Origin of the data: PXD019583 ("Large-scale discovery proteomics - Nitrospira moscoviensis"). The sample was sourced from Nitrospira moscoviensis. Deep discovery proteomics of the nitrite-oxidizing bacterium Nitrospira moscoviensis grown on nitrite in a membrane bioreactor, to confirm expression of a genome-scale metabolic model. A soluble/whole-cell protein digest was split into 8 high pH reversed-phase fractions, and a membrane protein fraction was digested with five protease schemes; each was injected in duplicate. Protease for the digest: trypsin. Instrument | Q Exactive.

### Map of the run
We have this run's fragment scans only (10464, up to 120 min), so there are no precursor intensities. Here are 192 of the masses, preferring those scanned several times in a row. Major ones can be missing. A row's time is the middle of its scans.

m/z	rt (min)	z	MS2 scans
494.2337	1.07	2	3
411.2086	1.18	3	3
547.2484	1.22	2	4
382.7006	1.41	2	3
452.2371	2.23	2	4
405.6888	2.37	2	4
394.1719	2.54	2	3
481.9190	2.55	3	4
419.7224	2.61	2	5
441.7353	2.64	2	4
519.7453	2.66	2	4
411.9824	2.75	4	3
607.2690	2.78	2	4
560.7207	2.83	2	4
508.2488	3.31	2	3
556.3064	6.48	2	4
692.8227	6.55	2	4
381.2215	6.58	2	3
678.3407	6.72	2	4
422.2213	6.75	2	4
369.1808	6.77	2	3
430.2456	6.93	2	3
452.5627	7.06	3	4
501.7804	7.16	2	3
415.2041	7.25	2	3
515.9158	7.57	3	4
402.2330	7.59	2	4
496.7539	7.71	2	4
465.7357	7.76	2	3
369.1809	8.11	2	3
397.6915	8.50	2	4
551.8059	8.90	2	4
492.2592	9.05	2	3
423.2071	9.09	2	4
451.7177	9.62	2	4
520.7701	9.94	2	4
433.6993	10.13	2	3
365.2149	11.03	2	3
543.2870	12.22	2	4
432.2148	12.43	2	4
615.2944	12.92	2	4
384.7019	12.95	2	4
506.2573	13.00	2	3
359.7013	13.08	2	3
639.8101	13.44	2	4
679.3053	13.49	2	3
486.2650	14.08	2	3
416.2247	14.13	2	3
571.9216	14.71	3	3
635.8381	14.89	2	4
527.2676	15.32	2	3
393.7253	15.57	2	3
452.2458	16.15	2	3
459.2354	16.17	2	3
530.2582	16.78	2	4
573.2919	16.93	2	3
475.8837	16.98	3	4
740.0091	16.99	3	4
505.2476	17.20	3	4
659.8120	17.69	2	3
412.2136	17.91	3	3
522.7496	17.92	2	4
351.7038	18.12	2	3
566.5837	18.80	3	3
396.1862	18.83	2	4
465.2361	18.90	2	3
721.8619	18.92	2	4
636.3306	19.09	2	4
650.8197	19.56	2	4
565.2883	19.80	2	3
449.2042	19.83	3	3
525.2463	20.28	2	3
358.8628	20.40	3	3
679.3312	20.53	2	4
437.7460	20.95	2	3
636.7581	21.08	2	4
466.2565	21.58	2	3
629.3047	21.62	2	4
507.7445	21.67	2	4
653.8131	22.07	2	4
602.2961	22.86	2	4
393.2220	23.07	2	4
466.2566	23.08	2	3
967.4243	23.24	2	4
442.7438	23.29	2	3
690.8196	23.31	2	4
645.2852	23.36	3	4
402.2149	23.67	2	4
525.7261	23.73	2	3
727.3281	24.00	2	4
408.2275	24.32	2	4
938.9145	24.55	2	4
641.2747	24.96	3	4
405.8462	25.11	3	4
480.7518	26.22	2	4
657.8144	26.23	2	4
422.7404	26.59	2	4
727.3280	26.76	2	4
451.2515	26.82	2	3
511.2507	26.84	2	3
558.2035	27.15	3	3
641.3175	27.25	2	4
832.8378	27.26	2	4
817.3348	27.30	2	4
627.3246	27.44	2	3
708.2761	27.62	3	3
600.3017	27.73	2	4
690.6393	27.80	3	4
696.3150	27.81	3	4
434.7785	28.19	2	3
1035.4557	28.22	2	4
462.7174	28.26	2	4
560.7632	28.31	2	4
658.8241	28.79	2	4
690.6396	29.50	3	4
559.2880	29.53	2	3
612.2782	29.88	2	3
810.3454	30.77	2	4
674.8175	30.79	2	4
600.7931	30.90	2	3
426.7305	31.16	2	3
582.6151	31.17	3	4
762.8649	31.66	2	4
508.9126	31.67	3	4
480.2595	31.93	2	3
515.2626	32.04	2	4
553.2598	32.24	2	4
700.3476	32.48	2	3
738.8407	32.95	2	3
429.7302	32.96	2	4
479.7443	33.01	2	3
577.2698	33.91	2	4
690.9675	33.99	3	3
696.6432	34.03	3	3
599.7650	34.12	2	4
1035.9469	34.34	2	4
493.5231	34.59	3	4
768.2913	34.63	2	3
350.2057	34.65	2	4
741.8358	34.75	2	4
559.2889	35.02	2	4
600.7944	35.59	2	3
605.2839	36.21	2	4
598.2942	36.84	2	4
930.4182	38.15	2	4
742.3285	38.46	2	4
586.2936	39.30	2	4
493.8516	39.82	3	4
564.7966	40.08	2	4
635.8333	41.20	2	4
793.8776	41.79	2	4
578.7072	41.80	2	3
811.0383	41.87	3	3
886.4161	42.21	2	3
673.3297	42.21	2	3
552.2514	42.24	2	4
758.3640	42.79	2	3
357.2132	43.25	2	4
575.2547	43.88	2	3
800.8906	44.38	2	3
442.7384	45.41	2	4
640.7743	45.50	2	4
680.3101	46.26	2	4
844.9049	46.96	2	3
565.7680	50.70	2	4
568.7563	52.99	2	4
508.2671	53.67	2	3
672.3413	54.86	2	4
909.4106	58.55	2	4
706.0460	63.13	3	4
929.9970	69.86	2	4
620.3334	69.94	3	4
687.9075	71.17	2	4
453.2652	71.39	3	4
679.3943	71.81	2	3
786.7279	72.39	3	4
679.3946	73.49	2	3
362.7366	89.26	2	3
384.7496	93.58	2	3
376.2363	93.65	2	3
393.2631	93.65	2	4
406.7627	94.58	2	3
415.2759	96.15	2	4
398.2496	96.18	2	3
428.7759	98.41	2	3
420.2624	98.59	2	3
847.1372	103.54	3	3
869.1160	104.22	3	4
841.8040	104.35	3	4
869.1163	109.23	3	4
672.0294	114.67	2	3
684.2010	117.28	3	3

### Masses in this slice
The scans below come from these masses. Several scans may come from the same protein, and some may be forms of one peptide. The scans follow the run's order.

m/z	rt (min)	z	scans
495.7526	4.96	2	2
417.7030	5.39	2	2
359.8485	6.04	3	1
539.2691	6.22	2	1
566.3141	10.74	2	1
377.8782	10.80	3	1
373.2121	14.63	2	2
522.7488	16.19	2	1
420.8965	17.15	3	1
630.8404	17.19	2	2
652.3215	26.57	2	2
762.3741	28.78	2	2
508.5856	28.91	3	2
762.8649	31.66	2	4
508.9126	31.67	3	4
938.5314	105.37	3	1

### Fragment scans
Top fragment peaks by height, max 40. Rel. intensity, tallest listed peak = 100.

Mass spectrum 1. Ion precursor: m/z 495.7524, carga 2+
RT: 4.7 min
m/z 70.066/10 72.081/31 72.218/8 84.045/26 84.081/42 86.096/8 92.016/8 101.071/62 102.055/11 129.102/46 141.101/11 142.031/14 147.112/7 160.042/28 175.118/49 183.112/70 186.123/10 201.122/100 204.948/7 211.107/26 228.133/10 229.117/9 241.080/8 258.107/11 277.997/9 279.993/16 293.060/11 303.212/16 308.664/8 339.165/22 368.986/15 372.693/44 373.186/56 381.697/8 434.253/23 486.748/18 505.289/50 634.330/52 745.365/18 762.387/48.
Call: EVQEAMKR
Match confidence: 99%
Alternatives: none
Protein: Chaperone protein DnaK (dnaK, A0A0K2GDF1)
Identified fragments:
y1	175.118
y2	303.212
y3	434.253
y4	505.289
y5	634.330
y6	762.387
y6++	381.697
b2	229.117
y5-H2O++	308.664
y6-NH3	745.365
y6-H2O++	372.693
y6-NH3++	373.186
b2-H2O	211.107
b3-H2O	339.165
a1	102.055
a2	201.122
p-H2O++	486.748
internal VQ	228.133
internal QE	258.107
V immonium	72.081
E-H2O immonium	84.045
K-NH3 immonium	84.081
Q immonium	101.071

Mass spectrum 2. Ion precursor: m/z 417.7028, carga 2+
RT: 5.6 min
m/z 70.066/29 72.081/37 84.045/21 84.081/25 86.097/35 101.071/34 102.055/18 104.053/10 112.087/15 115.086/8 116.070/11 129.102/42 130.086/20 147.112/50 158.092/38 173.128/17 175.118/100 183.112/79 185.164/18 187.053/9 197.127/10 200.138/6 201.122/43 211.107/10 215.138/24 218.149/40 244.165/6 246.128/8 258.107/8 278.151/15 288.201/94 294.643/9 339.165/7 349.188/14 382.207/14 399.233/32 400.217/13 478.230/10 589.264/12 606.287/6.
Relative to scan 1, the neutral mass is about 156.10 Da lighter. Shifted by that mass: scan 1's y2 to 147.112 (y1 here), y3 to 278.151 (y2 here), y4 to 349.188 (y3 here), y5 to 478.230 (y4 here), y6 to 606.287 (y5 here).
Call: EVQEAMK
Match confidence: 99%
Alternatives: none
Protein: Chaperone protein DnaK (dnaK, A0A0K2GDF1)
Identified fragments:
y1	147.112
y2	278.151
y3	349.188
y4	478.230
y5	606.287
y1-H2O	129.102
y1-NH3	130.086
y5-NH3	589.264
y5-H2O++	294.643
b2-H2O	211.107
b3-H2O	339.165
a1	102.055
a2	201.122
V immonium	72.081
E-H2O immonium	84.045
K-NH3 immonium	84.081
Q immonium	101.071
M immonium	104.053

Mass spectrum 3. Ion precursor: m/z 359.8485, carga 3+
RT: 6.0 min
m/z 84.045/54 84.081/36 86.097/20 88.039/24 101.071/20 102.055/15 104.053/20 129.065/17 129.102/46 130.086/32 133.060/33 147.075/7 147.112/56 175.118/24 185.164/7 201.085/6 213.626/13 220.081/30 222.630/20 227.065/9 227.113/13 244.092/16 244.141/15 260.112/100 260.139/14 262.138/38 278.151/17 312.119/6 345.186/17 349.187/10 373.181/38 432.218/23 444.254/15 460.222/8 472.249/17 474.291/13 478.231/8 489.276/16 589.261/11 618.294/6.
Against scan 2, this peptide measures about 243.13 Da heavier. Shared peaks include scan 2's y1, y2, y3 and y4.
Call: SREVQEAMK
Match confidence: 99%
Alternatives: none
Protein: Chaperone protein DnaK (dnaK, A0A0K2GDF1)
Identified fragments:
y1	147.112
y2	278.151
y3	349.187
y4	478.231
b2	244.141
b3	373.181
b4	472.249
y1-H2O	129.102
y1-NH3	130.086
y4-H2O	460.222
y5-NH3	589.261
b2-NH3	227.113
a3	345.186
a4	444.254
E-H2O immonium	84.045
K-NH3 immonium	84.081
Q immonium	101.071
E immonium	102.055
M immonium	104.053

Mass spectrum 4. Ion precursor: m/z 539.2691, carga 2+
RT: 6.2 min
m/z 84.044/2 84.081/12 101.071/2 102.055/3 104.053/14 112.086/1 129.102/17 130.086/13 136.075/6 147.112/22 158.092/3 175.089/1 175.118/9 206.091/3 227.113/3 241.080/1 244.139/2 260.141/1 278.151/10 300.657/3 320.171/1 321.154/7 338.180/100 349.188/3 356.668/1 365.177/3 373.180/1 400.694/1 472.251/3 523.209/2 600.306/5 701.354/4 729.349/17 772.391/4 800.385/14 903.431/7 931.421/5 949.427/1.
Same neutral mass as scan 3, at another charge and at about the same time. The peaks in common include that scan's b2, b3, b4, y1, y2 and y3.
Call: SREVQEAMK
Match confidence: 99%
Alternatives: none
Protein: Chaperone protein DnaK (dnaK, A0A0K2GDF1)
Identified fragments:
y1	147.112
y2	278.151
y3	349.188
b2	244.139
b3	373.180
b4	472.251
b5	600.306
b5++	300.657
b6	729.349
b6++	365.177
b7	800.385
b7++	400.694
b8	931.421
y1-H2O	129.102
y1-NH3	130.086
y2-H2O	260.141
b2-NH3	227.113
b6-NH3++	356.668
a6	701.354
a7	772.391
a8	903.431
E-H2O immonium	84.044
K-NH3 immonium	84.081
Q immonium	101.071
E immonium	102.055
M immonium	104.053
R-NH3 immonium	112.086

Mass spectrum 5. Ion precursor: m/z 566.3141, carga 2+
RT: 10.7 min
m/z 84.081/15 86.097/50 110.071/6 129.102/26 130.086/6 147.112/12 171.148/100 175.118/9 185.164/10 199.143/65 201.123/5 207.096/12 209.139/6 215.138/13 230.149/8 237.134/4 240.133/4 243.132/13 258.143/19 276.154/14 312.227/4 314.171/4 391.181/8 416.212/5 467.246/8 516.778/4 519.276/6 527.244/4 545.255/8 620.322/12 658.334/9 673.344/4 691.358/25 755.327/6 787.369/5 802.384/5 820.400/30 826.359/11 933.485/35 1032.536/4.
Call: VVIEATKDEK
Match confidence: 99%
Alternatives: none
Protein: DUF5666 domain-containing protein (NITMOv2_0572, A0A0K2G7S6)
Identified fragments:
y1	147.112
y2	276.154
y3	391.181
y4	519.276
y5	620.322
y6	691.358
y7	820.400
y8	933.485
y8++	467.246
y9++	516.778
b2	199.143
b3	312.227
y1-H2O	129.102
y1-NH3	130.086
y2-H2O	258.143
y6-H2O	673.344
y7-H2O	802.384
a2	171.148
internal IE-CO	215.138
internal TK	230.149
internal IE	243.132
internal IEA	314.171
internal ATKD	416.212
K-NH3 immonium	84.081
L/I immonium	86.097

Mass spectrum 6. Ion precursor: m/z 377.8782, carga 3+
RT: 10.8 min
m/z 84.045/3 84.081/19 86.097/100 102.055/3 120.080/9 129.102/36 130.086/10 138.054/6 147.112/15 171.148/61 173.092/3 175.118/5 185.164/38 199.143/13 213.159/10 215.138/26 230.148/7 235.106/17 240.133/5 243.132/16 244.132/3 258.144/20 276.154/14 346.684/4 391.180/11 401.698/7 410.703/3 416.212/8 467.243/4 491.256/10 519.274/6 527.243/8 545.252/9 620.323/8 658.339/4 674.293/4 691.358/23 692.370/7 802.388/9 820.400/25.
The same neutral mass as scan 5, in a different charge state and at about the same time. The peaks in common include scan 5's y1, y2, y3, y4, y5, y6, y7 and y8++.
Call: VVIEATKDEK
Match confidence: 99%
Alternatives: none
Protein: DUF5666 domain-containing protein (NITMOv2_0572, A0A0K2G7S6)
Identified fragments:
y1	147.112
y2	276.154
y3	391.180
y4	519.274
y5	620.323
y6	691.358
y7	820.400
y7++	410.703
y8++	467.243
b2	199.143
y1-H2O	129.102
y1-NH3	130.086
y2-H2O	258.144
y7-H2O	802.388
y7-H2O++	401.698
a2	171.148
internal AT	173.092
internal VI-CO	185.164
internal VI	213.159
internal IE-CO	215.138
internal TK	230.148
internal IE	243.132
internal ATKD	416.212
E-H2O immonium	84.045
K-NH3 immonium	84.081
L/I immonium	86.097
E immonium	102.055

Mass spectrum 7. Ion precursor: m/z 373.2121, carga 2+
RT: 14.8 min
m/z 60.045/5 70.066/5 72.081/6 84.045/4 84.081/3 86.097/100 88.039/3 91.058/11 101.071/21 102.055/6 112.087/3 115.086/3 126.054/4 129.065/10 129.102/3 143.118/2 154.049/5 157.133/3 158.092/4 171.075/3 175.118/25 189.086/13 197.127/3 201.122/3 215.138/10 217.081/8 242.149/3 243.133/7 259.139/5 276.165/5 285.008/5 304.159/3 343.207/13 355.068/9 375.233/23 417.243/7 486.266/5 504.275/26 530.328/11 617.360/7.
Call: GALEVTR
Match confidence: 95%
Alternatives: none
Protein: CRISPR-associated protein Cas7/Cst2/DevR (devR, A0A0K2GBH8)
Identified fragments:
y1	175.118
y2	276.165
y3	375.233
y4	504.275
y5	617.360
b2	129.065
b3	242.149
y1-NH3	158.092
y2-NH3	259.139
y4-H2O	486.266
a2	101.071
internal VT	201.122
internal LE-CO	215.138
internal LE	243.133
V immonium	72.081
E-H2O immonium	84.045
L/I immonium	86.097
E immonium	102.055
R-NH3 immonium	112.087

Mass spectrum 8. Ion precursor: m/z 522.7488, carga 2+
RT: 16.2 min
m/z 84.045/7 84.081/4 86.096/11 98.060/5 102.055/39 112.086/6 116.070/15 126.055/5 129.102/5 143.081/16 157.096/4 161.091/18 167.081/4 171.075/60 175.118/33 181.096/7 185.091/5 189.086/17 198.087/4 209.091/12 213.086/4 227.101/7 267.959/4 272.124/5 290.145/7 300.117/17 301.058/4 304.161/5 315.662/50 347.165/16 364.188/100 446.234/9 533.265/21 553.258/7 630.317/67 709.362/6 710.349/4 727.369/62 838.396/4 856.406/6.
Call: STEPPSVGDR
Match confidence: 99%
Alternatives: none
Protein: DUF5666 domain-containing protein (NITMOv2_0572, A0A0K2G7S6)
Identified fragments:
y1	175.118
y2	290.145
y3	347.165
y4	446.234
y5	533.265
y6	630.317
y6++	315.662
y7	727.369
y7++	364.188
y8	856.406
b2	189.086
y7-H2O	709.362
y7-NH3	710.349
y8-H2O	838.396
b2-H2O	171.075
b3-H2O	300.117
a2	161.091
internal VG-CO	129.102
internal VG	157.096
internal PS-H2O	167.081
internal PS	185.091
internal EP-H2O	209.091
internal EP	227.101
internal VGD	272.124
internal PPSVGD	553.258
E-H2O immonium	84.045
E immonium	102.055
R-NH3 immonium	112.086

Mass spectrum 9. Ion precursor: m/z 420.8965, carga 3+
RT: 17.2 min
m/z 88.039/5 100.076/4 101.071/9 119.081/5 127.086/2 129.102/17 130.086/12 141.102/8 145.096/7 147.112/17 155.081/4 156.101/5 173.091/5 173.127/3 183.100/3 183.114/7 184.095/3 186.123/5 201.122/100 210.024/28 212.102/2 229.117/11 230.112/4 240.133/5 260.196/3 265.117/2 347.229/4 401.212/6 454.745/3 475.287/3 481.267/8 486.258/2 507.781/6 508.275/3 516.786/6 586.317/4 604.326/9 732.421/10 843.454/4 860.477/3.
Call: DLATQKEQSIK
Match confidence: 99%
Alternatives: none
Protein: Chaperone protein DnaK (dnaK, A0A0K2GDF1)
Identified fragments:
y1	147.112
y2	260.196
y3	347.229
y4	475.287
y5	604.326
y6	732.421
y7	860.477
y8++	481.267
y9++	516.786
b2	229.117
y1-H2O	129.102
y1-NH3	130.086
y5-H2O	586.317
y7-NH3	843.454
y9-H2O++	507.781
y9-NH3++	508.275
a1	88.039
a2	201.122
internal AT-CO	145.096
internal AT-H2O	155.081
internal AT	173.091
internal TQ-H2O	212.102
internal TQ	230.112
Q immonium	101.071

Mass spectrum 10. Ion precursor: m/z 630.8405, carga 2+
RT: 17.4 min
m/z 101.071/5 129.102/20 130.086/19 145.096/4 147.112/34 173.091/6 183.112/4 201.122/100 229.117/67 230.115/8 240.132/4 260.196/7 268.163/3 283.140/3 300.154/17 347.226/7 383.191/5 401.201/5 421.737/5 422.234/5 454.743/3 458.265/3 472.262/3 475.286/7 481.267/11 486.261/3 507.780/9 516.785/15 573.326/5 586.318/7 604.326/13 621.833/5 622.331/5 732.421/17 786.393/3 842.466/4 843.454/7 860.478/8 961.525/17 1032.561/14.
The same neutral mass as scan 9, at another charge and at about the same time. Recurring here: scan 9's y2, y3, y4, y5, y6, y7, y8++ and y9++.
Call: DLATQKEQSIK
Match confidence: 99%
Alternatives: none
Protein: Chaperone protein DnaK (dnaK, A0A0K2GDF1)
Identified fragments:
y1	147.112
y2	260.196
y3	347.226
y4	475.286
y5	604.326
y6	732.421
y7	860.478
y8	961.525
y8++	481.267
y9	1032.561
y9++	516.785
y10++	573.326
b2	229.117
b3	300.154
b4	401.201
b7	786.393
y1-H2O	129.102
y1-NH3	130.086
y5-H2O	586.318
y7-H2O	842.466
y7-NH3	843.454
y7-H2O++	421.737
y7-NH3++	422.234
y8-H2O++	472.262
y9-H2O++	507.780
b4-H2O	383.191
a2	201.122
p-H2O++	621.833
p-NH3++	622.331
internal AT-CO	145.096
internal AT	173.091
Q immonium	101.071

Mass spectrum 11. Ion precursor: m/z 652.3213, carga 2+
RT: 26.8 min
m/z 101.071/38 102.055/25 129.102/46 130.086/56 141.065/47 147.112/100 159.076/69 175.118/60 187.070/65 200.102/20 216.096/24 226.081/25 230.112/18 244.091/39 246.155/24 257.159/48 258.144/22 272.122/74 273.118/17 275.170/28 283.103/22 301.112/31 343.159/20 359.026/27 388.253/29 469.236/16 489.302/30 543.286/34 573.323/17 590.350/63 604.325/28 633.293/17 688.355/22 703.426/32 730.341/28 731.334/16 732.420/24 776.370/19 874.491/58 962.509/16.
Call: GENEGNITTLQK
Match confidence: 90%
Alternatives: none
Protein: CRISPR-associated protein Cas7/Cst2/DevR (devR, A0A0K2GBH8)
Identified fragments:
y1	147.112
y2	275.170
y3	388.253
y4	489.302
y5	590.350
y6	703.426
y8	874.491
b2	187.070
b3	301.112
y1-H2O	129.102
y1-NH3	130.086
y2-H2O	257.159
y2-NH3	258.144
y5-NH3	573.323
b3-H2O	283.103
a2	159.076
a3	273.118
internal EN-CO	216.096
internal EN-H2O	226.081
internal EN	244.091
Q immonium	101.071
E immonium	102.055

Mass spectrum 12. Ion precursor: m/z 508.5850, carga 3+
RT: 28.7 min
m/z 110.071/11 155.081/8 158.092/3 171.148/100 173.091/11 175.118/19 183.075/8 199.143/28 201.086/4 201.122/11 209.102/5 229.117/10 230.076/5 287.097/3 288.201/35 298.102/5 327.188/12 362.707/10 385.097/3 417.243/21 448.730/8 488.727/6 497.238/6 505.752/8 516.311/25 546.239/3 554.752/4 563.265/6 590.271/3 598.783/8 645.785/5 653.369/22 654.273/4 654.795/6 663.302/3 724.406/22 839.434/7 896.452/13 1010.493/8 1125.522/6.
Call: VVEADNGDAHVELR
Match confidence: 99%
Alternatives: none
Protein: Chaperone protein DnaK (dnaK, A0A0K2GDF1)
Identified fragments:
y1	175.118
y2	288.201
y3	417.243
y4	516.311
y5	653.369
y5++	327.188
y6	724.406
y6++	362.707
y7	839.434
y8	896.452
y8++	448.730
y9	1010.493
y9++	505.752
y10	1125.522
y10++	563.265
y11++	598.783
y12++	663.302
b2	199.143
y1-NH3	158.092
y9-NH3++	497.238
y10-NH3++	554.752
y11-NH3++	590.271
y12-NH3++	654.795
a2	171.148
internal EA-CO	173.091
internal EA-H2O	183.075
internal EA	201.086
internal VE-CO	201.122
internal AH	209.102
internal VE	229.117
internal DN	230.076
internal DNG	287.097
H immonium	110.071

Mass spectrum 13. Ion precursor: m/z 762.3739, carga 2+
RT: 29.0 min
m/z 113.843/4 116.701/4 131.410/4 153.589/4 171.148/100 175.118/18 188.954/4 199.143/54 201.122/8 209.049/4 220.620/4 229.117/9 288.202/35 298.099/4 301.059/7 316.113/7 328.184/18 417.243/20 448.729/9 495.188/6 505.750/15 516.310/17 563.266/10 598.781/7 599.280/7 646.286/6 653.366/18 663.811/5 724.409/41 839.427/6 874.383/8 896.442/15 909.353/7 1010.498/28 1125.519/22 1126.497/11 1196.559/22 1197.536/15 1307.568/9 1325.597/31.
The same neutral mass as scan 12, at another charge and at about the same time. The peaks in common include that scan's y7, y8, y8++, y9, y9++, y10, y10++ and y11++.
Call: VVEADNGDAHVELR
Match confidence: 99%
Alternatives: none
Protein: Chaperone protein DnaK (dnaK, A0A0K2GDF1)
Identified fragments:
y1	175.118
y2	288.202
y3	417.243
y4	516.310
y5	653.366
y6	724.409
y7	839.427
y8	896.442
y8++	448.729
y9	1010.498
y9++	505.750
y10	1125.519
y10++	563.266
y11	1196.559
y11++	598.781
y12	1325.597
b2	199.143
b3	328.184
y12-H2O	1307.568
a2	171.148
internal VE-CO	201.122
internal VE	229.117
internal EAD-H2O	298.099
internal EAD	316.113
y11++ M+1	599.280

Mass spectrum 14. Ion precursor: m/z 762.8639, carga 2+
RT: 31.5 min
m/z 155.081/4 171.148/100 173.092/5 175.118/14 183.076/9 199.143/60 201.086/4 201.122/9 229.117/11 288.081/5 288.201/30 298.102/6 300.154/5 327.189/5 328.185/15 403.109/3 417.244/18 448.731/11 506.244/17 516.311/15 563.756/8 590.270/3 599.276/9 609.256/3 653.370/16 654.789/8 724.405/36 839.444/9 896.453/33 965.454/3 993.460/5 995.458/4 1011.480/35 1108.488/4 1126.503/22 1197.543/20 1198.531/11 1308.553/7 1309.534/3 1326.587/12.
Against scan 13, the neutral mass is about 0.98 Da heavier. Recurring here: scan 13's y1, y2, y3, y4, y5, y6, y8 and y8++. Shifted by that mass, divided by the ion's charge: scan 13's y9 to 1011.480, y9++ to 506.244, y10 to 1126.503, y10++ to 563.756, y11 to 1197.543.
Call: VVEADN(deam)GDAHVELR
Match confidence: 99%
Alternatives: none
Protein: Chaperone protein DnaK (dnaK, A0A0K2GDF1)
Identified fragments:
y1	175.118
y2	288.201
y3	417.244
y4	516.311
y5	653.370
y6	724.405
y8	896.453
y8++	448.731
y9	1011.480
y9++	506.244
y10	1126.503
y10++	563.756
y11	1197.543
y11++	599.276
y12	1326.587
b2	199.143
b3	328.185
b11	1108.488
y11-H2O++	590.270
y12-H2O++	654.789
a2	171.148
internal EA-CO	173.092
internal EA-H2O	183.076
internal EA	201.086
internal VE-CO	201.122
internal VE	229.117
internal DN(deam)G	288.081
internal VEA	300.154
internal DN(deam)GD	403.109

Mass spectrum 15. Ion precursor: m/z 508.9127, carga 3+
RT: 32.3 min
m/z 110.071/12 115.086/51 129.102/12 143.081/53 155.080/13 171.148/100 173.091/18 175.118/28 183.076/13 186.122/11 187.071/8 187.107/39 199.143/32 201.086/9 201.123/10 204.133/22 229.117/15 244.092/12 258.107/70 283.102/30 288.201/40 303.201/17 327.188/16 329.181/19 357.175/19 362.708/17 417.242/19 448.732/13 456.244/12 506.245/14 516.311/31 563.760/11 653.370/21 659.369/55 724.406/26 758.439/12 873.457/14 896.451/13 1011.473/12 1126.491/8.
Same neutral mass as scan 14, in a different charge state. The peaks in common include scan 14's y5, y6, y8, y8++, y9, y9++, y10 and y10++.
Call: VVEADN(deam)GDAHVELR
Match confidence: 99%
Alternatives: none
Protein: Chaperone protein DnaK (dnaK, A0A0K2GDF1)
Identified fragments:
y1	175.118
y2	288.201
y3	417.242
y4	516.311
y5	653.370
y5++	327.188
y6	724.406
y6++	362.708
y8	896.451
y8++	448.732
y9	1011.473
y9++	506.245
y10	1126.491
y10++	563.760
b2	199.143
a2	171.148
internal EA-CO	173.091
internal EA-H2O	183.076
internal AD	187.071
internal EA	201.086
internal VE-CO	201.123
internal VE	229.117
internal GDA	244.092
H immonium	110.071

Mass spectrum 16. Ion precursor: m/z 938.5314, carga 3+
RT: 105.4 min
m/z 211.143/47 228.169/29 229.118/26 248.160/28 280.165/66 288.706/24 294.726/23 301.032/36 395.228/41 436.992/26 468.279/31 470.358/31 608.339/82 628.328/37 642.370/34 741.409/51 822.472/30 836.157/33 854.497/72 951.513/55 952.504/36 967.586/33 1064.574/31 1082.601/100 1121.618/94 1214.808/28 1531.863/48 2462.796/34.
Call: GEVKDVLLLDVTPLSLGIETLGGVFTK
Match confidence: 90%
Alternatives: none
Protein: Chaperone protein DnaK (dnaK, A0A0K2GDF1)
Identified fragments:
y2	248.160
y3	395.228
y6	608.339
y8	822.472
y9	951.513
y11	1121.618
y15	1531.863
b6	628.328
b7	741.409
b8	854.497
b9	967.586
b10	1082.601
internal PL	211.143
internal VK	228.169
internal EV	229.118
internal PLSLG	468.279

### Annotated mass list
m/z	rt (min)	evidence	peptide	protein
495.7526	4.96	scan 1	EVQEAMKR	dnaK
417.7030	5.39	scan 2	EVQEAMK	dnaK
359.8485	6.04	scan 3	SREVQEAMK	dnaK
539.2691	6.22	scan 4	SREVQEAMK	dnaK
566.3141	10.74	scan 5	VVIEATKDEK	DUF5666 domain-containing protein (A0A0K2G7S6)
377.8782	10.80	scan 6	VVIEATKDEK	DUF5666 domain-containing protein (A0A0K2G7S6)
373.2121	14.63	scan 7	GALEVTR	devR
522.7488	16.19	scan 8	STEPPSVGDR	DUF5666 domain-containing protein (A0A0K2G7S6)
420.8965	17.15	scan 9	DLATQKEQSIK	dnaK
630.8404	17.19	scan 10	DLATQKEQSIK	dnaK
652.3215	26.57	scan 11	GENEGNITTLQK	devR
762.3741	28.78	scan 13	VVEADNGDAHVELR	dnaK
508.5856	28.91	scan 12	VVEADNGDAHVELR	dnaK
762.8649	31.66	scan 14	VVEADN(deam)GDAHVELR	dnaK
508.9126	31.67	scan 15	VVEADN(deam)GDAHVELR	dnaK
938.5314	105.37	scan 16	GEVKDVLLLDVTPLSLGIETLGGVFTK	dnaK

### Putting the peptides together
- Scans 1, 2, 3, 4, 9, 10, 12, 13, 14, 15 and 16: 6 peptides of Chaperone protein DnaK (dnaK, A0A0K2GDF1). These scans cover residues 79-88, 93-106, 379-405 and 485-495 of its 639 residues.
- Scans 5, 6 and 8: 2 peptides of DUF5666 domain-containing protein (NITMOv2_0572, A0A0K2G7S6). These scans cover residues 67-86 of its 110 residues.
- Scans 7 and 11: 2 peptides of CRISPR-associated protein Cas7/Cst2/DevR (devR, A0A0K2GBH8). These scans cover residues 21-32 and 140-146 of its 314 residues.